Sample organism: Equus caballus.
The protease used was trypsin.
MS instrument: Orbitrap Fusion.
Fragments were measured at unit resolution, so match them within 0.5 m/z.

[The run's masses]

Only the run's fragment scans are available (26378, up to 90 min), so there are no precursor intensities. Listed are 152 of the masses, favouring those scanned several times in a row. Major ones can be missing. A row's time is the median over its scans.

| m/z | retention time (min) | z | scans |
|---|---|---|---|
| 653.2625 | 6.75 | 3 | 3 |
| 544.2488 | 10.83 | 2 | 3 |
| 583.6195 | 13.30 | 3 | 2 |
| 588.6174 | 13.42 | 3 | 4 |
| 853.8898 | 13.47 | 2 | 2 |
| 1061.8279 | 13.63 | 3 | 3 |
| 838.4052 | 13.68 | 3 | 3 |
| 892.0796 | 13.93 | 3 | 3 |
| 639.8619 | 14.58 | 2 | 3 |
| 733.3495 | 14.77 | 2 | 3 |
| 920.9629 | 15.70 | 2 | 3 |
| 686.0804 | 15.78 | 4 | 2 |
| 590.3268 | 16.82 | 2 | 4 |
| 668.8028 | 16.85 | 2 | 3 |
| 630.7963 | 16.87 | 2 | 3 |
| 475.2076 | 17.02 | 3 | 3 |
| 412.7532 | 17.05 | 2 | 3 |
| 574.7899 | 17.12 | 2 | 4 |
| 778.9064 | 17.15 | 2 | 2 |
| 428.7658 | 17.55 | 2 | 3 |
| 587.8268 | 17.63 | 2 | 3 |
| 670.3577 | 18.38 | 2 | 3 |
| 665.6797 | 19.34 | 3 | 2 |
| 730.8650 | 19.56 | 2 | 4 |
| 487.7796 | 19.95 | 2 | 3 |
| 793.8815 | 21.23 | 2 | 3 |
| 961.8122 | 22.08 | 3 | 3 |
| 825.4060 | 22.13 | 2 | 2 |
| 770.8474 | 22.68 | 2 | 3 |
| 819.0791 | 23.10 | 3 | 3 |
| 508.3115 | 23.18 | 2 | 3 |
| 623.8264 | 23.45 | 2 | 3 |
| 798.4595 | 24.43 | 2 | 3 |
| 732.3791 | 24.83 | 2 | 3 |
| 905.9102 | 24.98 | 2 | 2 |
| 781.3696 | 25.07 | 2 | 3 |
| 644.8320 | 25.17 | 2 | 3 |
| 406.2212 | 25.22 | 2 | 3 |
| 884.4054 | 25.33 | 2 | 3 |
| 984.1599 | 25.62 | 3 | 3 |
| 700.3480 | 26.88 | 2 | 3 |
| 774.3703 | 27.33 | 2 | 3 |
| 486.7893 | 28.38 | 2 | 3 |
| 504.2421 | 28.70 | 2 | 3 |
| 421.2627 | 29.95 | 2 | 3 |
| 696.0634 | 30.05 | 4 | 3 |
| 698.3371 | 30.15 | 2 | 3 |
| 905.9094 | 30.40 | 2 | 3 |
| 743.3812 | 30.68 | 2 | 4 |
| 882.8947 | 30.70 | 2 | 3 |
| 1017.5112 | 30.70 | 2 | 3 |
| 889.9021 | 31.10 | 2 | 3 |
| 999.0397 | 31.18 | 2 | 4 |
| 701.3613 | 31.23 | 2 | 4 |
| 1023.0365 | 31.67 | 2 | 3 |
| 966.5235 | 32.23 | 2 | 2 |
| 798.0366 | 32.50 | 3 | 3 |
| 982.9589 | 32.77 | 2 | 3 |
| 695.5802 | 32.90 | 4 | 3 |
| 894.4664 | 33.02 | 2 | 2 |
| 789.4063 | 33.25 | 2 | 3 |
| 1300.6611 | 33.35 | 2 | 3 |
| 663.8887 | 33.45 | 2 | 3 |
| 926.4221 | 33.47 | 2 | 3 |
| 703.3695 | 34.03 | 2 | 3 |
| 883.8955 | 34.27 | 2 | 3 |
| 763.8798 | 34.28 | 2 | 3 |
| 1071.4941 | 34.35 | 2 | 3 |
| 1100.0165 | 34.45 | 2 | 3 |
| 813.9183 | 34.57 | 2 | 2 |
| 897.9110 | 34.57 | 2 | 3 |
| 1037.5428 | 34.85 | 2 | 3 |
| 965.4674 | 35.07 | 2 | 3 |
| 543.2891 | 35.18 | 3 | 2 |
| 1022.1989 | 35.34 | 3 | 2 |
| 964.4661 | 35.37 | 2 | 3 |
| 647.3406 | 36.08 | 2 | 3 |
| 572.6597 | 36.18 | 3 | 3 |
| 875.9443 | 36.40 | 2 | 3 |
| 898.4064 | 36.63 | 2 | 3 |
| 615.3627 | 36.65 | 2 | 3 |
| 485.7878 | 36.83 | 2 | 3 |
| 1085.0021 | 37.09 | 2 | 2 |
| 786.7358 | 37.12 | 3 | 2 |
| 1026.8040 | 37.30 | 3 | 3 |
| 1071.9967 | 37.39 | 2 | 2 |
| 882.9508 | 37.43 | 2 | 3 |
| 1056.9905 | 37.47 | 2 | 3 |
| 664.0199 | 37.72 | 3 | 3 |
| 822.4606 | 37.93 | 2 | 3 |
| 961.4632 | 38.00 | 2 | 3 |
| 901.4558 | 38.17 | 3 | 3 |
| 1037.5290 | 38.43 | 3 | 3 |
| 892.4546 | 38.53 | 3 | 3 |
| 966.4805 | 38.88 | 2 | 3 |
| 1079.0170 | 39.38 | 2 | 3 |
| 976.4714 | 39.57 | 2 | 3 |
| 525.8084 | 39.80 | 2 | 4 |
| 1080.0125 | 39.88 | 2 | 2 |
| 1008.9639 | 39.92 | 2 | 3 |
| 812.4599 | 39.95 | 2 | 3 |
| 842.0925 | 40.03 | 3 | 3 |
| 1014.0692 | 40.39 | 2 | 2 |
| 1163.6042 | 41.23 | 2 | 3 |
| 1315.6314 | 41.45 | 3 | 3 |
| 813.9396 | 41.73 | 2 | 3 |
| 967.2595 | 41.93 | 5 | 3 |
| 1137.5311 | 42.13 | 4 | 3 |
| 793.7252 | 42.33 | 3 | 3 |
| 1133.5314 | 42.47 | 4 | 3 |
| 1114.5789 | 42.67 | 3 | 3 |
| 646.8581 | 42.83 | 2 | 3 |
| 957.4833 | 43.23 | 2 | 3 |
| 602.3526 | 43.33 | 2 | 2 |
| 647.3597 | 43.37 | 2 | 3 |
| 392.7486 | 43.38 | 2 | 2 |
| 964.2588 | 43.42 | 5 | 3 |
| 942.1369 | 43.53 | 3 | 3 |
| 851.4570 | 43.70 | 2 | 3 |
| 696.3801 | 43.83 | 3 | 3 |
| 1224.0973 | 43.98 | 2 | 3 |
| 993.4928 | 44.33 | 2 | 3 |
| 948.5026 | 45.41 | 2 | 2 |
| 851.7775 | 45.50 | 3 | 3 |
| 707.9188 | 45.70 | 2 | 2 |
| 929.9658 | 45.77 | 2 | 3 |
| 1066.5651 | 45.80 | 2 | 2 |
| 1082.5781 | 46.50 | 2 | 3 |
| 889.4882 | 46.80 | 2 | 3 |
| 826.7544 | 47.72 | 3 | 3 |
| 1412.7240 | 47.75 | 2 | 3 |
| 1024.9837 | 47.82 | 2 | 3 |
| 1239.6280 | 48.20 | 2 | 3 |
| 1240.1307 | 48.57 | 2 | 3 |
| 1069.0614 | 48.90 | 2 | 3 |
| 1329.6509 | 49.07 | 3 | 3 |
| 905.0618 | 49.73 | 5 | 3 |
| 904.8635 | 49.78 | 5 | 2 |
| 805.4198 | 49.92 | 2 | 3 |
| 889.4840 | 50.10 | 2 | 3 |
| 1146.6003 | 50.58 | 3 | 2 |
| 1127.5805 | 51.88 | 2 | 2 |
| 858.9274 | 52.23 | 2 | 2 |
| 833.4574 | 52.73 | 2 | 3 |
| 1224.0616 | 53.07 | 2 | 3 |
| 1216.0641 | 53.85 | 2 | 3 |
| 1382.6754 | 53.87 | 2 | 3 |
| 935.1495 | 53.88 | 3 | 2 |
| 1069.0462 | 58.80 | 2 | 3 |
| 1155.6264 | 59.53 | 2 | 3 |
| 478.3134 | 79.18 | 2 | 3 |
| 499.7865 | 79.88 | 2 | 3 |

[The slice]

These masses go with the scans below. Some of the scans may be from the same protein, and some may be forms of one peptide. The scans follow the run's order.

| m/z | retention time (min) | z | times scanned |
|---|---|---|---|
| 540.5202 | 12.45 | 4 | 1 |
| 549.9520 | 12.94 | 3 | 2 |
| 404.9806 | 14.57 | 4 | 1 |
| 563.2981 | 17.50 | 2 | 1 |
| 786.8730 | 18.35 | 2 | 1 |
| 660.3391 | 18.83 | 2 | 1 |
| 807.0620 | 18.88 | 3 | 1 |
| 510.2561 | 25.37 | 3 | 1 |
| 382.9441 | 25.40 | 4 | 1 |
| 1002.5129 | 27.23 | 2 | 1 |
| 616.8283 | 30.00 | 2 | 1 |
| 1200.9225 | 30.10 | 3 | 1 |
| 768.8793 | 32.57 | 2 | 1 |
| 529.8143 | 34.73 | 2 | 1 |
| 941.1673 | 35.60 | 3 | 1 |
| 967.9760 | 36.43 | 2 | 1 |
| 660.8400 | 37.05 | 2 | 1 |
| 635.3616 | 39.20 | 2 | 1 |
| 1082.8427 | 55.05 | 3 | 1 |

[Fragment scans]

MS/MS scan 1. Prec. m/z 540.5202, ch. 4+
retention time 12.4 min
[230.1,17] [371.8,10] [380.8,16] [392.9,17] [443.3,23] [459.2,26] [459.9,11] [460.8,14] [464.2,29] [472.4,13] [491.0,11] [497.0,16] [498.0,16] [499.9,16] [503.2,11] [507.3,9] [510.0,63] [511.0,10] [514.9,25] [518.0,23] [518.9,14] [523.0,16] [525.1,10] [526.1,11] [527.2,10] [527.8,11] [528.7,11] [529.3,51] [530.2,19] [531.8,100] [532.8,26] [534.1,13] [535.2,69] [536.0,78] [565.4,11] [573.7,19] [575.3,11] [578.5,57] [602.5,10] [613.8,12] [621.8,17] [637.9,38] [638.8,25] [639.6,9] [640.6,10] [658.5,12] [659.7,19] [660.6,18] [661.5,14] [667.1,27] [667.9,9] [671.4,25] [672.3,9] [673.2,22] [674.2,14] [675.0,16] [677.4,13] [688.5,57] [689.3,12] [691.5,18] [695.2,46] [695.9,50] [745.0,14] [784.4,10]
Best candidate: AAEKEAALTQQEEEKAEQR, 99%
Source protein: Spliceosome associated factor 3, U4/U6 recycling protein (SART3, F7C5Y4)
Fragment ions:
[230.1,17] [n/a] [371.8,10] [n/a] [380.8,16] [n/a] [392.9,17] [b8^2] [443.3,23] [b9^2] [459.2,26] [n/a] [459.9,11] [n/a] [460.8,14] [n/a] [464.2,29] [n/a] [472.4,13] [n/a] [491.0,11] [n/a] [497.0,16] [n/a] [498.0,16] [n/a] [499.9,16] [n/a] [503.2,11] [y4] [507.3,9] [b10^2] [510.0,63] [y8^2] [511.0,10] [n/a] [514.9,25] [n/a] [518.0,23] [n/a] [518.9,14] [n/a] [523.0,16] [n/a] [525.1,10] [n/a] [526.1,11] [n/a] [527.2,10] [n/a] [527.8,11] [n/a] [528.7,11] [n/a] [529.3,51] [b5] [530.2,19] [b5 iso1] [531.8,100] [n/a] [532.8,26] [n/a] [534.1,13] [n/a] [535.2,69] [n/a] [536.0,78] [precursor-H2O^4] [565.4,11] [n/a] [573.7,19] [y9^2] [575.3,11] [n/a] [578.5,57] [n/a] [602.5,10] [n/a] [613.8,12] [n/a] [621.8,17] [n/a] [637.9,38] [y10^2] [638.8,25] [n/a] [639.6,9] [n/a] [640.6,10] [n/a] [658.5,12] [n/a] [659.7,19] [n/a] [660.6,18] [n/a] [661.5,14] [n/a] [667.1,27] [n/a] [667.9,9] [n/a] [671.4,25] [b7] [672.3,9] [b7 iso1] [673.2,22] [n/a] [674.2,14] [n/a] [675.0,16] [n/a] [677.4,13] [n/a] [688.5,57] [y11^2] [689.3,12] [n/a] [691.5,18] [n/a] [695.2,46] [n/a] [695.9,50] [n/a] [745.0,14] [y12^2] [784.4,10] [b8]

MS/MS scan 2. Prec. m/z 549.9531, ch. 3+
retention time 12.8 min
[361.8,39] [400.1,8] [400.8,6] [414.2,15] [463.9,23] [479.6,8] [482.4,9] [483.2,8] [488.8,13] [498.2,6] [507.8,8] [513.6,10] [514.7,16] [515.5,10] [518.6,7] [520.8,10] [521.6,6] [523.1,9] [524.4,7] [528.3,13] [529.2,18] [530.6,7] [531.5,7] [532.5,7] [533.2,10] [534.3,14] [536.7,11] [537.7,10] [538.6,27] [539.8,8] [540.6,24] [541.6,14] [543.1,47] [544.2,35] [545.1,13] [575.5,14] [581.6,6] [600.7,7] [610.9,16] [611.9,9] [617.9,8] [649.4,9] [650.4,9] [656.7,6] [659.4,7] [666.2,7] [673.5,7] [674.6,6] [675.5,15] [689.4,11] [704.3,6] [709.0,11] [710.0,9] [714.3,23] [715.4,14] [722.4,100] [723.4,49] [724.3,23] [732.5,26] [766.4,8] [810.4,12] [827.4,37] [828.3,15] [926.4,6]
Best candidate: SPNEATNIVPQHNVK, 99%
Source protein: glutamate carboxypeptidase II (FOLH1, A0A3Q2HLX0)
Fragment ions:
[361.8,39] [y6^2] [400.1,8] [n/a] [400.8,6] [n/a] [414.2,15] [b8^2] [463.9,23] [b9^2] [479.6,8] [n/a] [482.4,9] [n/a] [483.2,8] [n/a] [488.8,13] [n/a] [498.2,6] [n/a] [507.8,8] [n/a] [513.6,10] [n/a] [514.7,16] [n/a] [515.5,10] [n/a] [518.6,7] [n/a] [520.8,10] [n/a] [521.6,6] [n/a] [523.1,9] [n/a] [524.4,7] [n/a] [528.3,13] [n/a] [529.2,18] [n/a] [530.6,7] [n/a] [531.5,7] [n/a] [532.5,7] [n/a] [533.2,10] [n/a] [534.3,14] [n/a] [536.7,11] [n/a] [537.7,10] [n/a] [538.6,27] [n/a] [539.8,8] [n/a] [540.6,24] [n/a] [541.6,14] [n/a] [543.1,47] [n/a] [544.2,35] [n/a] [545.1,13] [n/a] [575.5,14] [y10^2] [581.6,6] [n/a] [600.7,7] [n/a] [610.9,16] [y11^2] [611.9,9] [n/a] [617.9,8] [n/a] [649.4,9] [n/a] [650.4,9] [n/a] [656.7,6] [n/a] [659.4,7] [n/a] [666.2,7] [n/a] [673.5,7] [n/a] [674.6,6] [n/a] [675.5,15] [y12^2] [689.4,11] [n/a] [704.3,6] [y6-H2O] [709.0,11] [n/a] [710.0,9] [n/a] [714.3,23] [b7] [715.4,14] [n/a] [722.4,100] [y6] [723.4,49] [y6 iso1] [724.3,23] [n/a] [732.5,26] [y13^2] [766.4,8] [n/a] [810.4,12] [n/a] [827.4,37] [b8] [828.3,15] [b8 iso1] [926.4,6] [b9]

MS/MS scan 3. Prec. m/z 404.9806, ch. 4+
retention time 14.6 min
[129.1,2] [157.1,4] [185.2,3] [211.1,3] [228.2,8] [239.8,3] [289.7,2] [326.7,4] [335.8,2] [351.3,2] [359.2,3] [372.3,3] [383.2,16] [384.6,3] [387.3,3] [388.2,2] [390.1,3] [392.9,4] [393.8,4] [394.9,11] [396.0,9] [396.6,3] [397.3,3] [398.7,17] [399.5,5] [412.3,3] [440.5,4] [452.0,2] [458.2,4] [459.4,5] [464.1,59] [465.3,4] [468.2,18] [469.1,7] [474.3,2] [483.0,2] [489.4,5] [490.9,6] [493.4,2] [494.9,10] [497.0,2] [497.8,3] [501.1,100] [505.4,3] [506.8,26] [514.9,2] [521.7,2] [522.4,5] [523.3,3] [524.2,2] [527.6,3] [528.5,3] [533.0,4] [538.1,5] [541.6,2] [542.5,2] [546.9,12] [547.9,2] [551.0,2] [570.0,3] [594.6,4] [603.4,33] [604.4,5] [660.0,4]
Best candidate: VQALLDKYNAEKPK, 99%
Source protein: Catalase (CAT, F7D854)
Fragment ions:
[129.1,2] [n/a] [157.1,4] [n/a] [185.2,3] [n/a] [211.1,3] [n/a] [228.2,8] [b2] [239.8,3] [n/a] [289.7,2] [n/a] [326.7,4] [n/a] [335.8,2] [n/a] [351.3,2] [n/a] [359.2,3] [n/a] [372.3,3] [y3] [383.2,16] [n/a] [384.6,3] [n/a] [387.3,3] [n/a] [388.2,2] [n/a] [390.1,3] [n/a] [392.9,4] [n/a] [393.8,4] [n/a] [394.9,11] [n/a] [396.0,9] [n/a] [396.6,3] [n/a] [397.3,3] [n/a] [398.7,17] [n/a] [399.5,5] [n/a] [412.3,3] [b4] [440.5,4] [n/a] [452.0,2] [n/a] [458.2,4] [n/a] [459.4,5] [n/a] [464.1,59] [y12^3] [465.3,4] [n/a] [468.2,18] [n/a] [469.1,7] [n/a] [474.3,2] [n/a] [483.0,2] [n/a] [489.4,5] [n/a] [490.9,6] [n/a] [493.4,2] [n/a] [494.9,10] [n/a] [497.0,2] [n/a] [497.8,3] [n/a] [501.1,100] [y4] [505.4,3] [n/a] [506.8,26] [y13^3] [514.9,2] [n/a] [521.7,2] [n/a] [522.4,5] [n/a] [523.3,3] [n/a] [524.2,2] [n/a] [527.6,3] [n/a] [528.5,3] [n/a] [533.0,4] [n/a] [538.1,5] [n/a] [541.6,2] [n/a] [542.5,2] [n/a] [546.9,12] [y9^2] [547.9,2] [n/a] [551.0,2] [n/a] [570.0,3] [n/a] [594.6,4] [n/a] [603.4,33] [y10^2] [604.4,5] [n/a] [660.0,4] [n/a]

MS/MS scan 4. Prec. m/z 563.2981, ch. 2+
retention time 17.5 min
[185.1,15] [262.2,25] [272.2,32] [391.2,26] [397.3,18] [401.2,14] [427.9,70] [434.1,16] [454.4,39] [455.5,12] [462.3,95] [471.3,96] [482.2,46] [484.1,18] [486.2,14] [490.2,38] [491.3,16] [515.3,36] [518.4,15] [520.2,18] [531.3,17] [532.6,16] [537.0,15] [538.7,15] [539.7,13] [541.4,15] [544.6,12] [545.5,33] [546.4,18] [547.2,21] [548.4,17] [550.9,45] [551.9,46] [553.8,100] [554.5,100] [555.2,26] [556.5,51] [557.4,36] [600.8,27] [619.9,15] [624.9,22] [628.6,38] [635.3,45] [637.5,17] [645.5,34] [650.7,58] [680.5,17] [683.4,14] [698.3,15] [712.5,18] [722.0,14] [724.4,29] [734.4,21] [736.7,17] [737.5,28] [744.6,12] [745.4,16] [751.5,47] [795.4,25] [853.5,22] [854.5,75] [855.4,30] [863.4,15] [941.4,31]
Best candidate: SPSPELSGVPR, 99%
Source protein: glutamate carboxypeptidase II (FOLH1, A0A3Q2HLX0)
Fragment ions:
[185.1,15] [b2] [262.2,25] [n/a] [272.2,32] [y2 or b3] [391.2,26] [n/a] [397.3,18] [n/a] [401.2,14] [n/a] [427.9,70] [y8^2] [434.1,16] [n/a] [454.4,39] [n/a] [455.5,12] [n/a] [462.3,95] [n/a] [471.3,96] [y9^2] [482.2,46] [n/a] [484.1,18] [n/a] [486.2,14] [n/a] [490.2,38] [n/a] [491.3,16] [n/a] [515.3,36] [y5] [518.4,15] [n/a] [520.2,18] [n/a] [531.3,17] [n/a] [532.6,16] [n/a] [537.0,15] [n/a] [538.7,15] [n/a] [539.7,13] [n/a] [541.4,15] [n/a] [544.6,12] [n/a] [545.5,33] [n/a] [546.4,18] [n/a] [547.2,21] [n/a] [548.4,17] [n/a] [550.9,45] [n/a] [551.9,46] [n/a] [553.8,100] [n/a] [554.5,100] [precursor-H2O^2] [555.2,26] [n/a] [556.5,51] [n/a] [557.4,36] [n/a] [600.8,27] [n/a] [619.9,15] [n/a] [624.9,22] [n/a] [628.6,38] [n/a] [635.3,45] [n/a] [637.5,17] [n/a] [645.5,34] [n/a] [650.7,58] [n/a] [680.5,17] [n/a] [683.4,14] [n/a] [698.3,15] [b7] [712.5,18] [n/a] [722.0,14] [n/a] [724.4,29] [n/a] [734.4,21] [n/a] [736.7,17] [n/a] [737.5,28] [n/a] [744.6,12] [n/a] [745.4,16] [n/a] [751.5,47] [n/a] [795.4,25] [n/a] [853.5,22] [n/a] [854.5,75] [y8] [855.4,30] [y8 iso1] [863.4,15] [n/a] [941.4,31] [y9]

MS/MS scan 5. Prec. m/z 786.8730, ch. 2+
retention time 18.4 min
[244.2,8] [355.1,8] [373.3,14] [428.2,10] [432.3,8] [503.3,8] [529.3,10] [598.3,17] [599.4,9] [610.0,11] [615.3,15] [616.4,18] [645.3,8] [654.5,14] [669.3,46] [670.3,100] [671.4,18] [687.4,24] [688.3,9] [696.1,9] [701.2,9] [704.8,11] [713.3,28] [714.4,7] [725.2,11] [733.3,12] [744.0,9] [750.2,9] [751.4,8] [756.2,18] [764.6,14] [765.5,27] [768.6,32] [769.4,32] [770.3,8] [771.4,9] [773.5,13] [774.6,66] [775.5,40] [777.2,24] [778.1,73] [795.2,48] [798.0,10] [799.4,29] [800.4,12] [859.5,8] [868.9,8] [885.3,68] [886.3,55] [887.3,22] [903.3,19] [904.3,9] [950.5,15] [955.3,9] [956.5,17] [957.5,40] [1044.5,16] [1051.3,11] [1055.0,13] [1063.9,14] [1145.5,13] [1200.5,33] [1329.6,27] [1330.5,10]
Best candidate: (ac)-ATAAATSASEPEAEPK, 99%
Source protein: Spliceosome associated factor 3, U4/U6 recycling protein (SART3, F7C5Y4)
Fragment ions:
[244.2,8] [y2] [355.1,8] [y3-H2O] [373.3,14] [y3] [428.2,10] [b5] [432.3,8] [n/a] [503.3,8] [n/a] [529.3,10] [b6] [598.3,17] [b7-H2O] [599.4,9] [b7-H2O iso1] [610.0,11] [n/a] [615.3,15] [n/a] [616.4,18] [b7] [645.3,8] [n/a] [654.5,14] [n/a] [669.3,46] [b8-H2O] [670.3,100] [y6] [671.4,18] [y6 iso1] [687.4,24] [b8] [688.3,9] [b8 iso1] [696.1,9] [n/a] [701.2,9] [n/a] [704.8,11] [n/a] [713.3,28] [n/a] [714.4,7] [n/a] [725.2,11] [n/a] [733.3,12] [n/a] [744.0,9] [n/a] [750.2,9] [n/a] [751.4,8] [n/a] [756.2,18] [b9-H2O] [764.6,14] [n/a] [765.5,27] [n/a] [768.6,32] [n/a] [769.4,32] [n/a] [770.3,8] [n/a] [771.4,9] [n/a] [773.5,13] [n/a] [774.6,66] [n/a] [775.5,40] [n/a] [777.2,24] [n/a] [778.1,73] [precursor-H2O^2] [795.2,48] [n/a] [798.0,10] [n/a] [799.4,29] [y7] [800.4,12] [y7 iso1] [859.5,8] [n/a] [868.9,8] [n/a] [885.3,68] [b10-H2O] [886.3,55] [n/a] [887.3,22] [n/a] [903.3,19] [b10] [904.3,9] [b10 iso1] [950.5,15] [n/a] [955.3,9] [n/a] [956.5,17] [n/a] [957.5,40] [y9] [1044.5,16] [y10] [1051.3,11] [n/a] [1055.0,13] [n/a] [1063.9,14] [n/a] [1145.5,13] [y11] [1200.5,33] [b13] [1329.6,27] [b14] [1330.5,10] [b14 iso1]

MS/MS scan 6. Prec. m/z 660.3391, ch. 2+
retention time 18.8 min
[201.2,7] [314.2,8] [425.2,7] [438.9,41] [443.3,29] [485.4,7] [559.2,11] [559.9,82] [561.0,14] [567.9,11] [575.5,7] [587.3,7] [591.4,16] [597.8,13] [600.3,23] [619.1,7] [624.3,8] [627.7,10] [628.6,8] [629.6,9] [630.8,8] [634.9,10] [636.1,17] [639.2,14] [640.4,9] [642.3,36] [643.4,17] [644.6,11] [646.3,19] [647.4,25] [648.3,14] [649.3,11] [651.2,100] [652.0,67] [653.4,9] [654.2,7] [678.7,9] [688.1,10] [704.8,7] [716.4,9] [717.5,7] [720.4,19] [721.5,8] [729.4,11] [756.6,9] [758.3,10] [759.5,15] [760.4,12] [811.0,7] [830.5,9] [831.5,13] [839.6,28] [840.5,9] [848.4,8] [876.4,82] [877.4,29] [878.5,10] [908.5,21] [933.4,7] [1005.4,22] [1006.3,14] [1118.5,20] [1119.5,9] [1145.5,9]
Best candidate: NVRDDEGFIVR, 75%; TVIEPM(ox)ASEGLR picked at isotope +1, 5%; something unlisted, 20%
Another sequence also explains some of the peaks.
Source protein: Unconventional myosin-VI (MYO6, A0A9L0SQC2), if the peptide is right
Fragment ions (best match):
[201.2,7] [n/a] [314.2,8] [n/a] [425.2,7] [n/a] [438.9,41] [n/a] [443.3,29] [n/a] [485.4,7] [b4] [559.2,11] [n/a] [559.9,82] [n/a] [561.0,14] [n/a] [567.9,11] [n/a] [575.5,7] [n/a] [587.3,7] [n/a] [591.4,16] [y5] [597.8,13] [n/a] [600.3,23] [b5] [619.1,7] [n/a] [624.3,8] [n/a] [627.7,10] [n/a] [628.6,8] [n/a] [629.6,9] [n/a] [630.8,8] [n/a] [634.9,10] [n/a] [636.1,17] [n/a] [639.2,14] [n/a] [640.4,9] [n/a] [642.3,36] [n/a] [643.4,17] [n/a] [644.6,11] [n/a] [646.3,19] [n/a] [647.4,25] [n/a] [648.3,14] [n/a] [649.3,11] [n/a] [651.2,100] [precursor-H2O^2] [652.0,67] [n/a] [653.4,9] [n/a] [654.2,7] [n/a] [678.7,9] [n/a] [688.1,10] [n/a] [704.8,7] [n/a] [716.4,9] [n/a] [717.5,7] [n/a] [720.4,19] [y6] [721.5,8] [y6 iso1] [729.4,11] [b6] [756.6,9] [n/a] [758.3,10] [n/a] [759.5,15] [n/a] [760.4,12] [n/a] [811.0,7] [n/a] [830.5,9] [n/a] [831.5,13] [n/a] [839.6,28] [n/a] [840.5,9] [n/a] [848.4,8] [n/a] [876.4,82] [n/a] [877.4,29] [n/a] [878.5,10] [n/a] [908.5,21] [n/a] [933.4,7] [n/a] [1005.4,22] [n/a] [1006.3,14] [n/a] [1118.5,20] [n/a] [1119.5,9] [n/a] [1145.5,9] [b10]

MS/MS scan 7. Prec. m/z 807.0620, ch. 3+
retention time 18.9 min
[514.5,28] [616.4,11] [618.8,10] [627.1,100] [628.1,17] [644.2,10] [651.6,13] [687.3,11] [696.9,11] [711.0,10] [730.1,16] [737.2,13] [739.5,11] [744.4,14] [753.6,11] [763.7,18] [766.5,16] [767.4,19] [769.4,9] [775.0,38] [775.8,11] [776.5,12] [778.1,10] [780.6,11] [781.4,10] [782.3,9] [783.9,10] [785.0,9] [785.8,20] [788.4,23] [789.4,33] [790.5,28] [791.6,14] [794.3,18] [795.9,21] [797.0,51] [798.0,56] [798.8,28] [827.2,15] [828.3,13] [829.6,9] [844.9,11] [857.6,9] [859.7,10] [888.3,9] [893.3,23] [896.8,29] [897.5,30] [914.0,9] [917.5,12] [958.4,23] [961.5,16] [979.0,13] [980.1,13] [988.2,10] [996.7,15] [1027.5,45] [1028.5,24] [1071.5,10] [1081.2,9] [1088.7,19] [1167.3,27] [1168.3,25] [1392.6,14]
Best candidate: TSAPAAQAEN(deam)GPAPQPAATAATEAPK, 45%; TSAPAAQ(deam)AENGPAPQPAATAATEAPK, 25%; something unlisted, 30%
The peaks do not settle the modification site.
Source protein: Spliceosome associated factor 3, U4/U6 recycling protein (SART3, F7C5Y4), if the peptide is right
Fragment ions (best match):
[514.5,28] [n/a] [616.4,11] [y6] [618.8,10] [n/a] [627.1,100] [y13^2 or b7] [628.1,17] [n/a] [644.2,10] [n/a] [651.6,13] [n/a] [687.3,11] [y7] [696.9,11] [b15^2] [711.0,10] [y15^2] [730.1,16] [n/a] [737.2,13] [n/a] [739.5,11] [y16^2] [744.4,14] [n/a] [753.6,11] [n/a] [763.7,18] [n/a] [766.5,16] [n/a] [767.4,19] [n/a] [769.4,9] [n/a] [775.0,38] [n/a] [775.8,11] [n/a] [776.5,12] [n/a] [778.1,10] [n/a] [780.6,11] [n/a] [781.4,10] [n/a] [782.3,9] [n/a] [783.9,10] [n/a] [785.0,9] [n/a] [785.8,20] [n/a] [788.4,23] [y8] [789.4,33] [n/a] [790.5,28] [n/a] [791.6,14] [n/a] [794.3,18] [n/a] [795.9,21] [n/a] [797.0,51] [y17^2] [798.0,56] [n/a] [798.8,28] [n/a] [827.2,15] [b9] [828.3,13] [n/a] [829.6,9] [n/a] [844.9,11] [n/a] [857.6,9] [n/a] [859.7,10] [n/a] [888.3,9] [n/a] [893.3,23] [n/a] [896.8,29] [y19^2] [897.5,30] [n/a] [914.0,9] [n/a] [917.5,12] [n/a] [958.4,23] [n/a] [961.5,16] [n/a] [979.0,13] [n/a] [980.1,13] [n/a] [988.2,10] [n/a] [996.7,15] [y21^2] [1027.5,45] [y11] [1028.5,24] [y11 iso1] [1071.5,10] [n/a] [1081.2,9] [n/a] [1088.7,19] [b24^2] [1167.3,27] [b13] [1168.3,25] [b13 iso1] [1392.6,14] [b15]

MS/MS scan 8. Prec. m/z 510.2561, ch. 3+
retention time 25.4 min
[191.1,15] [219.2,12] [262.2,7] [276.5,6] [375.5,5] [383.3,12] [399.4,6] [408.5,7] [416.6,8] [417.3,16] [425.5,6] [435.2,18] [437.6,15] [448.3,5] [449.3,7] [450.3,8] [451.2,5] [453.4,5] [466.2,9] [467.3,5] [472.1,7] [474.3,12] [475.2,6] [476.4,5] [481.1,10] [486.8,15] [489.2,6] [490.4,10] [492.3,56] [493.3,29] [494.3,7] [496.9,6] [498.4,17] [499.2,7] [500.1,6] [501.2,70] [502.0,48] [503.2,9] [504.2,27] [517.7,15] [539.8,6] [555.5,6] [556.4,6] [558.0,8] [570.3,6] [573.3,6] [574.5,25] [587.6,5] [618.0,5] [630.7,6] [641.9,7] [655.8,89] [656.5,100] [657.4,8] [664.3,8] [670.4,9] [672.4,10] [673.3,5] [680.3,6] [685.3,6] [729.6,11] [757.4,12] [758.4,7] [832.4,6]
Best candidate: AFYLHVLDEEHR, 99%
Source protein: Catalase (CAT, F7D854)
Fragment ions:
[191.1,15] [a2] [219.2,12] [b2] [262.2,7] [n/a] [276.5,6] [n/a] [375.5,5] [n/a] [383.3,12] [y9^3] [399.4,6] [n/a] [408.5,7] [n/a] [416.6,8] [n/a] [417.3,16] [n/a] [425.5,6] [n/a] [435.2,18] [n/a] [437.6,15] [y10^3] [448.3,5] [n/a] [449.3,7] [y7^2] [450.3,8] [n/a] [451.2,5] [n/a] [453.4,5] [n/a] [466.2,9] [n/a] [467.3,5] [n/a] [472.1,7] [n/a] [474.3,12] [n/a] [475.2,6] [n/a] [476.4,5] [n/a] [481.1,10] [n/a] [486.8,15] [y11^3] [489.2,6] [n/a] [490.4,10] [n/a] [492.3,56] [n/a] [493.3,29] [n/a] [494.3,7] [n/a] [496.9,6] [n/a] [498.4,17] [n/a] [499.2,7] [n/a] [500.1,6] [n/a] [501.2,70] [n/a] [502.0,48] [n/a] [503.2,9] [n/a] [504.2,27] [n/a] [517.7,15] [y8^2] [539.8,6] [n/a] [555.5,6] [n/a] [556.4,6] [n/a] [558.0,8] [n/a] [570.3,6] [y4] [573.3,6] [n/a] [574.5,25] [y9^2] [587.6,5] [n/a] [618.0,5] [n/a] [630.7,6] [n/a] [641.9,7] [n/a] [655.8,89] [y10^2] [656.5,100] [n/a] [657.4,8] [n/a] [664.3,8] [n/a] [670.4,9] [n/a] [672.4,10] [n/a] [673.3,5] [n/a] [680.3,6] [n/a] [685.3,6] [y5] [729.6,11] [y11^2] [757.4,12] [n/a] [758.4,7] [n/a] [832.4,6] [n/a]

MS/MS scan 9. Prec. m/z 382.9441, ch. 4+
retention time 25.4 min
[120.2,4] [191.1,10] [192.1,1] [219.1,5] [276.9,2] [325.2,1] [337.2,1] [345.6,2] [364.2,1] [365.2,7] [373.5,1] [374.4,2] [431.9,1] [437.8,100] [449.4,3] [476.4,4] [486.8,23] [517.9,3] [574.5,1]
The same neutral mass as scan 8, at another charge and at about the same time. The peaks in common include that scan's b2, y7^2, y8^2, y10^3 and y11^3.
Best candidate: AFYLHVLDEEHR, 99%
Source protein: Catalase (CAT, F7D854)
Fragment ions:
[120.2,4] [imm(F)] [191.1,10] [a2] [192.1,1] [n/a] [219.1,5] [b2] [276.9,2] [n/a] [325.2,1] [n/a] [337.2,1] [n/a] [345.6,2] [y8^3] [364.2,1] [n/a] [365.2,7] [n/a] [373.5,1] [n/a] [374.4,2] [n/a] [431.9,1] [n/a] [437.8,100] [y10^3] [449.4,3] [y7^2] [476.4,4] [n/a] [486.8,23] [y11^3] [517.9,3] [y8^2] [574.5,1] [n/a]

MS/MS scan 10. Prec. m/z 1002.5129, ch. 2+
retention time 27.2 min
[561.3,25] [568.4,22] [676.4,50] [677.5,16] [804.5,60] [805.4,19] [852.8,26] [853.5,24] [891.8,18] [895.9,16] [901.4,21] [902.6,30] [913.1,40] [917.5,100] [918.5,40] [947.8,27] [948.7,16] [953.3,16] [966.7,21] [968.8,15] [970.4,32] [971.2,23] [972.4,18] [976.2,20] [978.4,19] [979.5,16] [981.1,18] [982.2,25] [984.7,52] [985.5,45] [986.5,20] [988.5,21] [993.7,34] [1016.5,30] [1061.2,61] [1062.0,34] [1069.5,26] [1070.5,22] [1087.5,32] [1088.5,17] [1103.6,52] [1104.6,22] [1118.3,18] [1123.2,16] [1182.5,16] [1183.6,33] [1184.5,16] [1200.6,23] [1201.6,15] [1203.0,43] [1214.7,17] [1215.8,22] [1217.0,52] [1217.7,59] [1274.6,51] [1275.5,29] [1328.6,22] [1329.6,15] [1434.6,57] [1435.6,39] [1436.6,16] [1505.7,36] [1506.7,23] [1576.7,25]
Best candidate: VTVQAAC(cam)GNSVLQDSTVVR, 99%
Source protein: VPS10 domain-containing receptor SorCS2 (SORCS2, A0A9L0TQE3)
Fragment ions:
[561.3,25] [y5] [568.4,22] [n/a] [676.4,50] [y6] [677.5,16] [y6 iso1] [804.5,60] [y7] [805.4,19] [y7 iso1] [852.8,26] [y16^2] [853.5,24] [n/a] [891.8,18] [n/a] [895.9,16] [n/a] [901.4,21] [b9] [902.6,30] [y17^2] [913.1,40] [n/a] [917.5,100] [y8] [918.5,40] [y8 iso1] [947.8,27] [n/a] [948.7,16] [n/a] [953.3,16] [n/a] [966.7,21] [n/a] [968.8,15] [n/a] [970.4,32] [b10-H2O] [971.2,23] [n/a] [972.4,18] [n/a] [976.2,20] [n/a] [978.4,19] [n/a] [979.5,16] [n/a] [981.1,18] [n/a] [982.2,25] [n/a] [984.7,52] [n/a] [985.5,45] [n/a] [986.5,20] [n/a] [988.5,21] [b10] [993.7,34] [precursor-H2O^2] [1016.5,30] [y9] [1061.2,61] [n/a] [1062.0,34] [n/a] [1069.5,26] [b11-H2O] [1070.5,22] [n/a] [1087.5,32] [b11] [1088.5,17] [b11 iso1] [1103.6,52] [y10] [1104.6,22] [y10 iso1] [1118.3,18] [n/a] [1123.2,16] [n/a] [1182.5,16] [b12-H2O] [1183.6,33] [n/a] [1184.5,16] [n/a] [1200.6,23] [b12] [1201.6,15] [b12 iso1] [1203.0,43] [n/a] [1214.7,17] [n/a] [1215.8,22] [n/a] [1217.0,52] [n/a] [1217.7,59] [y11] [1274.6,51] [y12] [1275.5,29] [y12 iso1] [1328.6,22] [b13] [1329.6,15] [b13 iso1] [1434.6,57] [y13] [1435.6,39] [y13 iso1] [1436.6,16] [n/a] [1505.7,36] [y14] [1506.7,23] [y14 iso1] [1576.7,25] [y15]

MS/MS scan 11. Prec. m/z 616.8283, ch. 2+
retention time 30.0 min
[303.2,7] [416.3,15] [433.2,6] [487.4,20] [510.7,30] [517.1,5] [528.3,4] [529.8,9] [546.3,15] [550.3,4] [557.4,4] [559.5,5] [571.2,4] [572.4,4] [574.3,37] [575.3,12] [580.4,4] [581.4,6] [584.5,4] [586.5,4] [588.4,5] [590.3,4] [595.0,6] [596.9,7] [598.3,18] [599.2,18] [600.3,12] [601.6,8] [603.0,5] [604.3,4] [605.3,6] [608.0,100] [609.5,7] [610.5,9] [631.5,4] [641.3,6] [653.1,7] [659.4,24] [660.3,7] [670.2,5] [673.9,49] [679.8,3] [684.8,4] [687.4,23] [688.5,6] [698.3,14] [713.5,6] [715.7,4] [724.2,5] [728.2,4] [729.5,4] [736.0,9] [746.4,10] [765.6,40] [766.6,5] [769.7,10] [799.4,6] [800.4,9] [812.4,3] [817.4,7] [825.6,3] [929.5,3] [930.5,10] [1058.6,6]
Best candidate: SSEELLSALQR, 99%
Source protein: Unconventional myosin-VI (MYO6, A0A9L0SQC2)
Fragment ions:
[303.2,7] [y2] [416.3,15] [y3] [433.2,6] [b4] [487.4,20] [y4] [510.7,30] [n/a] [517.1,5] [n/a] [528.3,4] [b5-H2O] [529.8,9] [y9^2] [546.3,15] [b5] [550.3,4] [n/a] [557.4,4] [y5-NH3] [559.5,5] [n/a] [571.2,4] [n/a] [572.4,4] [n/a] [574.3,37] [y5] [575.3,12] [y5 iso1] [580.4,4] [n/a] [581.4,6] [n/a] [584.5,4] [n/a] [586.5,4] [n/a] [588.4,5] [n/a] [590.3,4] [n/a] [595.0,6] [n/a] [596.9,7] [n/a] [598.3,18] [n/a] [599.2,18] [n/a] [600.3,12] [n/a] [601.6,8] [n/a] [603.0,5] [n/a] [604.3,4] [n/a] [605.3,6] [n/a] [608.0,100] [precursor-H2O^2] [609.5,7] [n/a] [610.5,9] [n/a] [631.5,4] [n/a] [641.3,6] [b6-H2O] [653.1,7] [n/a] [659.4,24] [b6] [660.3,7] [b6 iso1] [670.2,5] [n/a] [673.9,49] [n/a] [679.8,3] [n/a] [684.8,4] [n/a] [687.4,23] [y6] [688.5,6] [y6 iso1] [698.3,14] [n/a] [713.5,6] [n/a] [715.7,4] [n/a] [724.2,5] [n/a] [728.2,4] [n/a] [729.5,4] [n/a] [736.0,9] [n/a] [746.4,10] [b7] [765.6,40] [n/a] [766.6,5] [n/a] [769.7,10] [n/a] [799.4,6] [b8-H2O] [800.4,9] [y7] [812.4,3] [n/a] [817.4,7] [b8] [825.6,3] [n/a] [929.5,3] [y8] [930.5,10] [b9] [1058.6,6] [n/a]

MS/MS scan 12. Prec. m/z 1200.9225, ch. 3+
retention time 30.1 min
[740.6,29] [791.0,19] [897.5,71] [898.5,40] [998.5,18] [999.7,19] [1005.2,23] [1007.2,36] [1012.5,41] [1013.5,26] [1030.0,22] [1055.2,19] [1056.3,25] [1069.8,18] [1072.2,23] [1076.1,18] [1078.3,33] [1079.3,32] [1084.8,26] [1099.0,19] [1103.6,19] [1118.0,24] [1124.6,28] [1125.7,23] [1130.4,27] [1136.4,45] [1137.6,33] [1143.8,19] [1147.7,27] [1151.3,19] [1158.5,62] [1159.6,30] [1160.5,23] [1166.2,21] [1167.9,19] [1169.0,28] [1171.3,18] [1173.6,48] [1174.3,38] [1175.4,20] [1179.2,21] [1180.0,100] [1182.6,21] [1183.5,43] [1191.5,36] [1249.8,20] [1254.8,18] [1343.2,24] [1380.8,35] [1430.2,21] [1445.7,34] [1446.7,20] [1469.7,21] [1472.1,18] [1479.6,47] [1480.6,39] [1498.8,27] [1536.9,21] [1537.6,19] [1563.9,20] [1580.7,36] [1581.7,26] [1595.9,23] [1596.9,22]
Best candidate: IVQTYHVNM(ox)AGTNPYTTITPQEIN(deam)GKWDHVR, 60%; something unlisted, 40%
Source protein: F-actin cross-linking protein (ACTN1, A0A5F5PNM3), if the peptide is right
Fragment ions:
[740.6,29] [n/a] [791.0,19] [y13^2 or y20^3] [897.5,71] [y7] [898.5,40] [y7 iso1] [998.5,18] [n/a] [999.7,19] [y26^3] [1005.2,23] [n/a] [1007.2,36] [n/a] [1012.5,41] [y8] [1013.5,26] [y8 iso1] [1030.0,22] [y17^2] [1055.2,19] [n/a] [1056.3,25] [n/a] [1069.8,18] [n/a] [1072.2,23] [n/a] [1076.1,18] [n/a] [1078.3,33] [n/a] [1079.3,32] [n/a] [1084.8,26] [n/a] [1099.0,19] [n/a] [1103.6,19] [n/a] [1118.0,24] [n/a] [1124.6,28] [n/a] [1125.7,23] [n/a] [1130.4,27] [y29^3] [1136.4,45] [n/a] [1137.6,33] [n/a] [1143.8,19] [n/a] [1147.7,27] [n/a] [1151.3,19] [n/a] [1158.5,62] [n/a] [1159.6,30] [n/a] [1160.5,23] [n/a] [1166.2,21] [n/a] [1167.9,19] [n/a] [1169.0,28] [n/a] [1171.3,18] [n/a] [1173.6,48] [b10] [1174.3,38] [b21^2] [1175.4,20] [n/a] [1179.2,21] [n/a] [1180.0,100] [n/a] [1182.6,21] [n/a] [1183.5,43] [n/a] [1191.5,36] [n/a] [1249.8,20] [n/a] [1254.8,18] [n/a] [1343.2,24] [n/a] [1380.8,35] [y24^2] [1430.2,21] [y25^2] [1445.7,34] [b13] [1446.7,20] [b13 iso1] [1469.7,21] [n/a] [1472.1,18] [n/a] [1479.6,47] [y12] [1480.6,39] [y12 iso1] [1498.8,27] [y26^2] [1536.9,21] [n/a] [1537.6,19] [n/a] [1563.9,20] [n/a] [1580.7,36] [y13] [1581.7,26] [y13 iso1] [1595.9,23] [b28^2] [1596.9,22] [n/a]

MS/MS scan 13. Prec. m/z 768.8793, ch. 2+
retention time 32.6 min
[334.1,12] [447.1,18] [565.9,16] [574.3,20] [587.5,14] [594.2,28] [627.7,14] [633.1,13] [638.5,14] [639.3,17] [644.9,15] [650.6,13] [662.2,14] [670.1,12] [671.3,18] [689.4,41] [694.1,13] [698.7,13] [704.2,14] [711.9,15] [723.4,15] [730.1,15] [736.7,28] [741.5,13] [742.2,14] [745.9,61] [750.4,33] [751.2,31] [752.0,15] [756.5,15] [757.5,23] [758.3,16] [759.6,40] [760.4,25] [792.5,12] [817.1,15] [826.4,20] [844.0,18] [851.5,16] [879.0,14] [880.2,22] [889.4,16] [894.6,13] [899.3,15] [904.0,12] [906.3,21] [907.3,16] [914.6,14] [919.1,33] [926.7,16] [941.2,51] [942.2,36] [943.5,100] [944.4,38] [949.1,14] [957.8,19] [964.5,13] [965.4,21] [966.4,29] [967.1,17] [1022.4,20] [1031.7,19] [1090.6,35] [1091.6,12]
Best candidate: DAM(ox)LFPSFIHSQK, 90%
Source protein: Catalase (CAT, F7D854)
Fragment ions:
[334.1,12] [b3] [447.1,18] [b4] [565.9,16] [n/a] [574.3,20] [n/a] [587.5,14] [n/a] [594.2,28] [b5] [627.7,14] [n/a] [633.1,13] [n/a] [638.5,14] [n/a] [639.3,17] [n/a] [644.9,15] [n/a] [650.6,13] [n/a] [662.2,14] [n/a] [670.1,12] [n/a] [671.3,18] [n/a] [689.4,41] [n/a] [694.1,13] [n/a] [698.7,13] [n/a] [704.2,14] [n/a] [711.9,15] [n/a] [723.4,15] [n/a] [730.1,15] [n/a] [736.7,28] [n/a] [741.5,13] [n/a] [742.2,14] [n/a] [745.9,61] [n/a] [750.4,33] [n/a] [751.2,31] [n/a] [752.0,15] [n/a] [756.5,15] [n/a] [757.5,23] [n/a] [758.3,16] [n/a] [759.6,40] [precursor-H2O^2] [760.4,25] [n/a] [792.5,12] [n/a] [817.1,15] [n/a] [826.4,20] [n/a] [844.0,18] [n/a] [851.5,16] [n/a] [879.0,14] [n/a] [880.2,22] [n/a] [889.4,16] [n/a] [894.6,13] [n/a] [899.3,15] [n/a] [904.0,12] [n/a] [906.3,21] [n/a] [907.3,16] [n/a] [914.6,14] [n/a] [919.1,33] [n/a] [926.7,16] [n/a] [941.2,51] [n/a] [942.2,36] [n/a] [943.5,100] [y8] [944.4,38] [y8 iso1] [949.1,14] [n/a] [957.8,19] [n/a] [964.5,13] [n/a] [965.4,21] [n/a] [966.4,29] [n/a] [967.1,17] [n/a] [1022.4,20] [n/a] [1031.7,19] [n/a] [1090.6,35] [y9] [1091.6,12] [y9 iso1]

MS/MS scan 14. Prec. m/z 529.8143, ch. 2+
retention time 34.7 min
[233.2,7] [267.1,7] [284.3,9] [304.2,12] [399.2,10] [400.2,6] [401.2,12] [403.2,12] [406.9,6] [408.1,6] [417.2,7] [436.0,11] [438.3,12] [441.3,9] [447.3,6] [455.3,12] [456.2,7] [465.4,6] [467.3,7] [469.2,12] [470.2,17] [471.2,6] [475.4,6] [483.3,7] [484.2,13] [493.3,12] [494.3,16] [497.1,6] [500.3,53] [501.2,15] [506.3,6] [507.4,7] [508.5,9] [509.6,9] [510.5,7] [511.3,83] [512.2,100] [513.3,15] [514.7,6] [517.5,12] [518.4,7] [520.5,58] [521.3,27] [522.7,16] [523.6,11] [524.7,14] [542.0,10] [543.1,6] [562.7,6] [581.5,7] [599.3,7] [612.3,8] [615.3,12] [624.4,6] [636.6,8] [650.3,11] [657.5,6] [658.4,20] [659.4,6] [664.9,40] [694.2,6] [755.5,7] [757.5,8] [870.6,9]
Best candidate: STLVQLLER, 98%
Source protein: ATP binding cassette subfamily B member 1 (ABCB1, A0A3Q2KSZ8)
Fragment ions:
[233.2,7] [n/a] [267.1,7] [n/a] [284.3,9] [b3-H2O] [304.2,12] [y2] [399.2,10] [y3-H2O] [400.2,6] [n/a] [401.2,12] [b4] [403.2,12] [n/a] [406.9,6] [n/a] [408.1,6] [n/a] [417.2,7] [y3] [436.0,11] [y7^2] [438.3,12] [n/a] [441.3,9] [n/a] [447.3,6] [n/a] [455.3,12] [n/a] [456.2,7] [n/a] [465.4,6] [n/a] [467.3,7] [n/a] [469.2,12] [n/a] [470.2,17] [n/a] [471.2,6] [n/a] [475.4,6] [n/a] [483.3,7] [n/a] [484.2,13] [n/a] [493.3,12] [n/a] [494.3,16] [n/a] [497.1,6] [n/a] [500.3,53] [n/a] [501.2,15] [n/a] [506.3,6] [n/a] [507.4,7] [n/a] [508.5,9] [n/a] [509.6,9] [n/a] [510.5,7] [n/a] [511.3,83] [b5-H2O] [512.2,100] [n/a] [513.3,15] [n/a] [514.7,6] [n/a] [517.5,12] [n/a] [518.4,7] [n/a] [520.5,58] [precursor-H2O^2] [521.3,27] [n/a] [522.7,16] [n/a] [523.6,11] [n/a] [524.7,14] [n/a] [542.0,10] [n/a] [543.1,6] [n/a] [562.7,6] [n/a] [581.5,7] [n/a] [599.3,7] [n/a] [612.3,8] [n/a] [615.3,12] [n/a] [624.4,6] [b6-H2O] [636.6,8] [n/a] [650.3,11] [n/a] [657.5,6] [n/a] [658.4,20] [y5] [659.4,6] [y5 iso1] [664.9,40] [n/a] [694.2,6] [n/a] [755.5,7] [b7] [757.5,8] [y6] [870.6,9] [y7]

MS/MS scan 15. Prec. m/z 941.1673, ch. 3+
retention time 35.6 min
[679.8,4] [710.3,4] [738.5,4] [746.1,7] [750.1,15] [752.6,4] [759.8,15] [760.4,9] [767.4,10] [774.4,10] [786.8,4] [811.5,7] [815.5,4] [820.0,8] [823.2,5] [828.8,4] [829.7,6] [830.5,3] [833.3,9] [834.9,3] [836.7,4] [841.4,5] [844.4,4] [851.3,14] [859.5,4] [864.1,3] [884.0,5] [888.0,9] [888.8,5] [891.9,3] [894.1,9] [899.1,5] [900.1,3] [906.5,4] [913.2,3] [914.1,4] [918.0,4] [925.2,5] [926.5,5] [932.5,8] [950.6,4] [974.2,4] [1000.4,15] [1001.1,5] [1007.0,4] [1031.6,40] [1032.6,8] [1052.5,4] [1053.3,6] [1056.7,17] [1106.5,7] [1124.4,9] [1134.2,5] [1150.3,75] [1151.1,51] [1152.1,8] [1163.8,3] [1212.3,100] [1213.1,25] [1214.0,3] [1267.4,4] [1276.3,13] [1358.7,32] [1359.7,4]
Best candidate: AAQQPDVLTTGAGIPIGDKLNIM(ox)TAGPR, 90%
Source protein: Catalase (CAT, F7D854)
Fragment ions:
[679.8,4] [n/a] [710.3,4] [b7] [738.5,4] [n/a] [746.1,7] [n/a] [750.1,15] [y14^2] [752.6,4] [n/a] [759.8,15] [n/a] [760.4,9] [n/a] [767.4,10] [b16^2] [774.4,10] [n/a] [786.8,4] [n/a] [811.5,7] [n/a] [815.5,4] [n/a] [820.0,8] [n/a] [823.2,5] [n/a] [828.8,4] [n/a] [829.7,6] [n/a] [830.5,3] [n/a] [833.3,9] [n/a] [834.9,3] [y16^2] [836.7,4] [n/a] [841.4,5] [n/a] [844.4,4] [n/a] [851.3,14] [y25^3] [859.5,4] [n/a] [864.1,3] [n/a] [884.0,5] [n/a] [888.0,9] [n/a] [888.8,5] [n/a] [891.9,3] [n/a] [894.1,9] [y26^3] [899.1,5] [y18^2] [900.1,3] [n/a] [906.5,4] [n/a] [913.2,3] [n/a] [914.1,4] [n/a] [918.0,4] [n/a] [925.2,5] [n/a] [926.5,5] [n/a] [932.5,8] [n/a] [950.6,4] [n/a] [974.2,4] [n/a] [1000.4,15] [y20^2] [1001.1,5] [n/a] [1007.0,4] [n/a] [1031.6,40] [n/a] [1032.6,8] [n/a] [1052.5,4] [n/a] [1053.3,6] [n/a] [1056.7,17] [y21^2] [1106.5,7] [n/a] [1124.4,9] [n/a] [1134.2,5] [n/a] [1150.3,75] [n/a] [1151.1,51] [n/a] [1152.1,8] [n/a] [1163.8,3] [y23^2] [1212.3,100] [y24^2] [1213.1,25] [n/a] [1214.0,3] [n/a] [1267.4,4] [n/a] [1276.3,13] [y25^2] [1358.7,32] [n/a] [1359.7,4] [n/a]

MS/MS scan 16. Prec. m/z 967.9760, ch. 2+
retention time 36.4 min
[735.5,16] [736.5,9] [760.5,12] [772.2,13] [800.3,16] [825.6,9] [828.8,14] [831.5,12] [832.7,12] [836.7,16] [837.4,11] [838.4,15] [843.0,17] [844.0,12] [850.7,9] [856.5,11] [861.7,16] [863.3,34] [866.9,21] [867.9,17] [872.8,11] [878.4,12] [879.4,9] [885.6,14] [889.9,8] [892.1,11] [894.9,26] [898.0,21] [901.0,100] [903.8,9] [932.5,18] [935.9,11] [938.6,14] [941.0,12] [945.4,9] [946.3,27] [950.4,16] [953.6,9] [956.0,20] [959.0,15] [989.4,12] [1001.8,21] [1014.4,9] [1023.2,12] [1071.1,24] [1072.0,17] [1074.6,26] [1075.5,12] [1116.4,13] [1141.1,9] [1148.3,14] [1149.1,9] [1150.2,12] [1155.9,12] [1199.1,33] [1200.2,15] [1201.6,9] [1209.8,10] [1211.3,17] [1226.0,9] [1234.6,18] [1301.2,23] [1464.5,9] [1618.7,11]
Best candidate: AGTQIENIEEDFRDGLK, 85%; something unlisted, 15%
Source protein: F-actin cross-linking protein (ACTN1, A0A5F5PNM3)
Fragment ions:
[735.5,16] [y6] [736.5,9] [y6 iso1] [760.5,12] [n/a] [772.2,13] [n/a] [800.3,16] [n/a] [825.6,9] [n/a] [828.8,14] [n/a] [831.5,12] [n/a] [832.7,12] [n/a] [836.7,16] [n/a] [837.4,11] [n/a] [838.4,15] [n/a] [843.0,17] [n/a] [844.0,12] [n/a] [850.7,9] [n/a] [856.5,11] [n/a] [861.7,16] [n/a] [863.3,34] [n/a] [866.9,21] [n/a] [867.9,17] [n/a] [872.8,11] [n/a] [878.4,12] [n/a] [879.4,9] [n/a] [885.6,14] [n/a] [889.9,8] [n/a] [892.1,11] [n/a] [894.9,26] [n/a] [898.0,21] [n/a] [901.0,100] [n/a] [903.8,9] [n/a] [932.5,18] [y16^2] [935.9,11] [n/a] [938.6,14] [n/a] [941.0,12] [n/a] [945.4,9] [n/a] [946.3,27] [n/a] [950.4,16] [n/a] [953.6,9] [n/a] [956.0,20] [n/a] [959.0,15] [precursor-H2O^2] [989.4,12] [n/a] [1001.8,21] [n/a] [1014.4,9] [n/a] [1023.2,12] [n/a] [1071.1,24] [n/a] [1072.0,17] [n/a] [1074.6,26] [n/a] [1075.5,12] [n/a] [1116.4,13] [n/a] [1141.1,9] [n/a] [1148.3,14] [n/a] [1149.1,9] [n/a] [1150.2,12] [n/a] [1155.9,12] [n/a] [1199.1,33] [n/a] [1200.2,15] [n/a] [1201.6,9] [n/a] [1209.8,10] [n/a] [1211.3,17] [n/a] [1226.0,9] [n/a] [1234.6,18] [n/a] [1301.2,23] [n/a] [1464.5,9] [y12] [1618.7,11] [b14]

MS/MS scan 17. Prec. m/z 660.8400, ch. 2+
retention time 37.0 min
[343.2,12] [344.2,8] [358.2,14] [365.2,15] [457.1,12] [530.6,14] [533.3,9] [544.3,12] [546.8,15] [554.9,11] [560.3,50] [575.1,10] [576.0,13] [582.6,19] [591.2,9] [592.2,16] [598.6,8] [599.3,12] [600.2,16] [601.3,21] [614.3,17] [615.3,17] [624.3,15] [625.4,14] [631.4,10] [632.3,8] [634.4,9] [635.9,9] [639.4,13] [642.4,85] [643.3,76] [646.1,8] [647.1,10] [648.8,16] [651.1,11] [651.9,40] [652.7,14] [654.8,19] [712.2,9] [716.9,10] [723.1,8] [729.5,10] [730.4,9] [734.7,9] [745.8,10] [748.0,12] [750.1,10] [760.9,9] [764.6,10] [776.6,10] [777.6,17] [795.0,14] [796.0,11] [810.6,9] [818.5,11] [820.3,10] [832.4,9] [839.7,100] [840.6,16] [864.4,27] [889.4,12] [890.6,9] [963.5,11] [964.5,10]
Best candidate: DLEVSIDALM(ox)AK, 90%
Source protein: Unconventional myosin-VI (MYO6, A0A9L0SQC2)
Fragment ions:
[343.2,12] [n/a] [344.2,8] [n/a] [358.2,14] [b3] [365.2,15] [y3] [457.1,12] [b4] [530.6,14] [n/a] [533.3,9] [n/a] [544.3,12] [b5] [546.8,15] [n/a] [554.9,11] [n/a] [560.3,50] [n/a] [575.1,10] [n/a] [576.0,13] [n/a] [582.6,19] [n/a] [591.2,9] [n/a] [592.2,16] [n/a] [598.6,8] [n/a] [599.3,12] [n/a] [600.2,16] [n/a] [601.3,21] [n/a] [614.3,17] [n/a] [615.3,17] [n/a] [624.3,15] [n/a] [625.4,14] [n/a] [631.4,10] [n/a] [632.3,8] [n/a] [634.4,9] [n/a] [635.9,9] [n/a] [639.4,13] [b6-H2O] [642.4,85] [n/a] [643.3,76] [n/a] [646.1,8] [n/a] [647.1,10] [n/a] [648.8,16] [n/a] [651.1,11] [n/a] [651.9,40] [precursor-H2O^2] [652.7,14] [n/a] [654.8,19] [n/a] [712.2,9] [n/a] [716.9,10] [n/a] [723.1,8] [n/a] [729.5,10] [n/a] [730.4,9] [n/a] [734.7,9] [n/a] [745.8,10] [n/a] [748.0,12] [n/a] [750.1,10] [n/a] [760.9,9] [n/a] [764.6,10] [n/a] [776.6,10] [n/a] [777.6,17] [y7] [795.0,14] [n/a] [796.0,11] [n/a] [810.6,9] [n/a] [818.5,11] [n/a] [820.3,10] [n/a] [832.4,9] [n/a] [839.7,100] [n/a] [840.6,16] [n/a] [864.4,27] [y8] [889.4,12] [n/a] [890.6,9] [n/a] [963.5,11] [y9] [964.5,10] [n/a]

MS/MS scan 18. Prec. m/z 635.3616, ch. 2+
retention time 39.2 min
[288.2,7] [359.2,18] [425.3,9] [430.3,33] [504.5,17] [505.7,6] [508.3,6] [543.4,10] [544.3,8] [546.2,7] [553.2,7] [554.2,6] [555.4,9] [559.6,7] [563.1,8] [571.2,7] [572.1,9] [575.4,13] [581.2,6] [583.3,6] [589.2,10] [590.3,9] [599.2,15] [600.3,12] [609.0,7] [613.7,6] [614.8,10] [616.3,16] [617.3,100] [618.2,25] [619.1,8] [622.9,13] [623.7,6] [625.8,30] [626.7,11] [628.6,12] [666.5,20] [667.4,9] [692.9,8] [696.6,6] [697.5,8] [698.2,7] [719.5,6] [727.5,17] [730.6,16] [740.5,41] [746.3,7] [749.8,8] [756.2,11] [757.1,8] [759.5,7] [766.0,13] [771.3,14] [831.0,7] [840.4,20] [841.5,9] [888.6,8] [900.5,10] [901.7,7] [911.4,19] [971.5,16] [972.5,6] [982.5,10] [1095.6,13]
Best candidate: AGAVAEEVLAAIR, 99%
Source protein: ATP binding cassette subfamily B member 1 (ABCB1, A0A3Q2KSZ8)
Fragment ions:
[288.2,7] [y2] [359.2,18] [y3] [425.3,9] [n/a] [430.3,33] [y4] [504.5,17] [n/a] [505.7,6] [n/a] [508.3,6] [n/a] [543.4,10] [y5] [544.3,8] [n/a] [546.2,7] [n/a] [553.2,7] [n/a] [554.2,6] [n/a] [555.4,9] [n/a] [559.6,7] [n/a] [563.1,8] [n/a] [571.2,7] [y11^2] [572.1,9] [n/a] [575.4,13] [n/a] [581.2,6] [n/a] [583.3,6] [n/a] [589.2,10] [n/a] [590.3,9] [n/a] [599.2,15] [n/a] [600.3,12] [n/a] [609.0,7] [n/a] [613.7,6] [n/a] [614.8,10] [n/a] [616.3,16] [n/a] [617.3,100] [n/a] [618.2,25] [n/a] [619.1,8] [n/a] [622.9,13] [n/a] [623.7,6] [n/a] [625.8,30] [n/a] [626.7,11] [n/a] [628.6,12] [n/a] [666.5,20] [n/a] [667.4,9] [n/a] [692.9,8] [n/a] [696.6,6] [n/a] [697.5,8] [n/a] [698.2,7] [n/a] [719.5,6] [n/a] [727.5,17] [b8] [730.6,16] [n/a] [740.5,41] [n/a] [746.3,7] [n/a] [749.8,8] [n/a] [756.2,11] [n/a] [757.1,8] [n/a] [759.5,7] [n/a] [766.0,13] [n/a] [771.3,14] [y7] [831.0,7] [n/a] [840.4,20] [b9] [841.5,9] [b9 iso1] [888.6,8] [n/a] [900.5,10] [y8] [901.7,7] [n/a] [911.4,19] [b10] [971.5,16] [y9] [972.5,6] [y9 iso1] [982.5,10] [b11] [1095.6,13] [b12]

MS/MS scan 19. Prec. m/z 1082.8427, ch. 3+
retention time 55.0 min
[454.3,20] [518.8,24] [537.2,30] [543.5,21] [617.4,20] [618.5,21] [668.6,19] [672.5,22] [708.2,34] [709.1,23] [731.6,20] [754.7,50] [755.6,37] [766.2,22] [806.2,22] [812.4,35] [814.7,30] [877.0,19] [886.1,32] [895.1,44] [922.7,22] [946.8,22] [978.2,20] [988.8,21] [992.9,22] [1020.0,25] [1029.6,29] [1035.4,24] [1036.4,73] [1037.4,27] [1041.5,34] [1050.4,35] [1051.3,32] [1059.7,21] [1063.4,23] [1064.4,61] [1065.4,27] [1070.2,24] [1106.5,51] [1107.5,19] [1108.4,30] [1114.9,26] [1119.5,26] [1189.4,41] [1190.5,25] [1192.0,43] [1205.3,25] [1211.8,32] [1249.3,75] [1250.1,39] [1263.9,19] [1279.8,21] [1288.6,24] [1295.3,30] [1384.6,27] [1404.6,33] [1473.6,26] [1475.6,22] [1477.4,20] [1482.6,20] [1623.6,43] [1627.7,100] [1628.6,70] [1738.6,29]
Best candidate: NPVNYFAEVEQLAFDPNNM(ox)PPGIEPSPDK picked at isotope +1, 75%; NPVNYFAEVEQLAFDP(ox)NNMPPGIEPSPDK picked at isotope +1, 10%
The peaks do not settle the modification site.
Source protein: Catalase (CAT, F7D854)
Fragment ions (best match):
[454.3,20] [n/a] [518.8,24] [y10^2] [537.2,30] [n/a] [543.5,21] [n/a] [617.4,20] [n/a] [618.5,21] [n/a] [668.6,19] [n/a] [672.5,22] [y6] [708.2,34] [n/a] [709.1,23] [n/a] [731.6,20] [n/a] [754.7,50] [y14^2] [755.6,37] [n/a] [766.2,22] [n/a] [806.2,22] [b7] [812.4,35] [y15^2] [814.7,30] [n/a] [877.0,19] [y16-H2O^2] [886.1,32] [y16^2] [895.1,44] [n/a] [922.7,22] [n/a] [946.8,22] [n/a] [978.2,20] [y18^2] [988.8,21] [n/a] [992.9,22] [n/a] [1020.0,25] [n/a] [1029.6,29] [n/a] [1035.4,24] [n/a] [1036.4,73] [y10] [1037.4,27] [y10 iso1] [1041.5,34] [n/a] [1050.4,35] [n/a] [1051.3,32] [n/a] [1059.7,21] [n/a] [1063.4,23] [n/a] [1064.4,61] [n/a] [1065.4,27] [n/a] [1070.2,24] [n/a] [1106.5,51] [y20^2] [1107.5,19] [n/a] [1108.4,30] [n/a] [1114.9,26] [n/a] [1119.5,26] [n/a] [1189.4,41] [n/a] [1190.5,25] [n/a] [1192.0,43] [n/a] [1205.3,25] [n/a] [1211.8,32] [n/a] [1249.3,75] [n/a] [1250.1,39] [n/a] [1263.9,19] [n/a] [1279.8,21] [n/a] [1288.6,24] [n/a] [1295.3,30] [n/a] [1384.6,27] [n/a] [1404.6,33] [b12] [1473.6,26] [n/a] [1475.6,22] [b13] [1477.4,20] [n/a] [1482.6,20] [n/a] [1623.6,43] [y15] [1627.7,100] [n/a] [1628.6,70] [n/a] [1738.6,29] [n/a]

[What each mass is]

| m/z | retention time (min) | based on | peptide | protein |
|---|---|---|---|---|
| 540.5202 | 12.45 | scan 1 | AAEKEAALTQQEEEKAEQR | SART3 |
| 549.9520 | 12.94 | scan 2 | SPNEATNIVPQHNVK | FOLH1 |
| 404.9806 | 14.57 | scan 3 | VQALLDKYNAEKPK | CAT |
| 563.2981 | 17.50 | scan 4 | SPSPELSGVPR | FOLH1 |
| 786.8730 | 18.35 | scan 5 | (ac)-ATAAATSASEPEAEPK | SART3 |
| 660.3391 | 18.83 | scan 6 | NVRDDEGFIVR (uncertain) | MYO6, if the peptide is right |
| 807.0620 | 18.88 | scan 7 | TSAPAAQAEN(deam)GPAPQPAATAATEAPK (only a guess) | SART3, if the peptide is right |
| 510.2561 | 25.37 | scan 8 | AFYLHVLDEEHR | CAT |
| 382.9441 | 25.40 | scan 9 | AFYLHVLDEEHR | CAT |
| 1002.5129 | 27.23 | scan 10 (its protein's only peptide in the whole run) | VTVQAAC(cam)GNSVLQDSTVVR | SORCS2 (rests on one peptide) |
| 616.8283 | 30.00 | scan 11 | SSEELLSALQR | MYO6 |
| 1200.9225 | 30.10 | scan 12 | IVQTYHVNM(ox)AGTNPYTTITPQEIN(deam)GKWDHVR (uncertain) | ACTN1, if the peptide is right |
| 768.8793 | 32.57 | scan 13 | DAM(ox)LFPSFIHSQK | CAT |
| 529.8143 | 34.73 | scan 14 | STLVQLLER | ABCB1 |
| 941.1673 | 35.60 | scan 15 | AAQQPDVLTTGAGIPIGDKLNIM(ox)TAGPR | CAT |
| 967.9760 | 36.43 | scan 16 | AGTQIENIEEDFRDGLK | ACTN1 |
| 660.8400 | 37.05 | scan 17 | DLEVSIDALM(ox)AK | MYO6 |
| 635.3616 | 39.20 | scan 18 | AGAVAEEVLAAIR | ABCB1 |
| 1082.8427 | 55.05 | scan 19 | NPVNYFAEVEQLAFDPNNM(ox)PPGIEPSPDK picked at isotope +1 (site uncertain) | CAT |

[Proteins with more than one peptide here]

- Scans 1 and 5: 2 peptides of Spliceosome associated factor 3, U4/U6 recycling protein (SART3, F7C5Y4). These scans cover residues 2-17 and 584-602 of its 962 residues. Scan 7 may belong here too.
- Scans 2 and 4: 2 peptides of glutamate carboxypeptidase II (FOLH1, A0A3Q2HLX0). These scans cover residues 69-83 and 526-536 of its 775 residues.
- Scans 3, 8, 9, 13, 15 and 19: 5 peptides of Catalase (CAT, F7D854). These scans cover residues 56-83, 193-205, 357-385, 481-492 and 529-542 of its 563 residues.
- Scans 11 and 17: 2 peptides of Unconventional myosin-VI (MYO6, A0A9L0SQC2). These scans cover residues 873-884 and 905-915 of its 1294 residues. Scan 6 may belong here too.
- Scans 14 and 18: 2 peptides of ATP binding cassette subfamily B member 1 (ABCB1, A0A3Q2KSZ8). These scans cover residues 246-258 and 1073-1081 of its 1275 residues.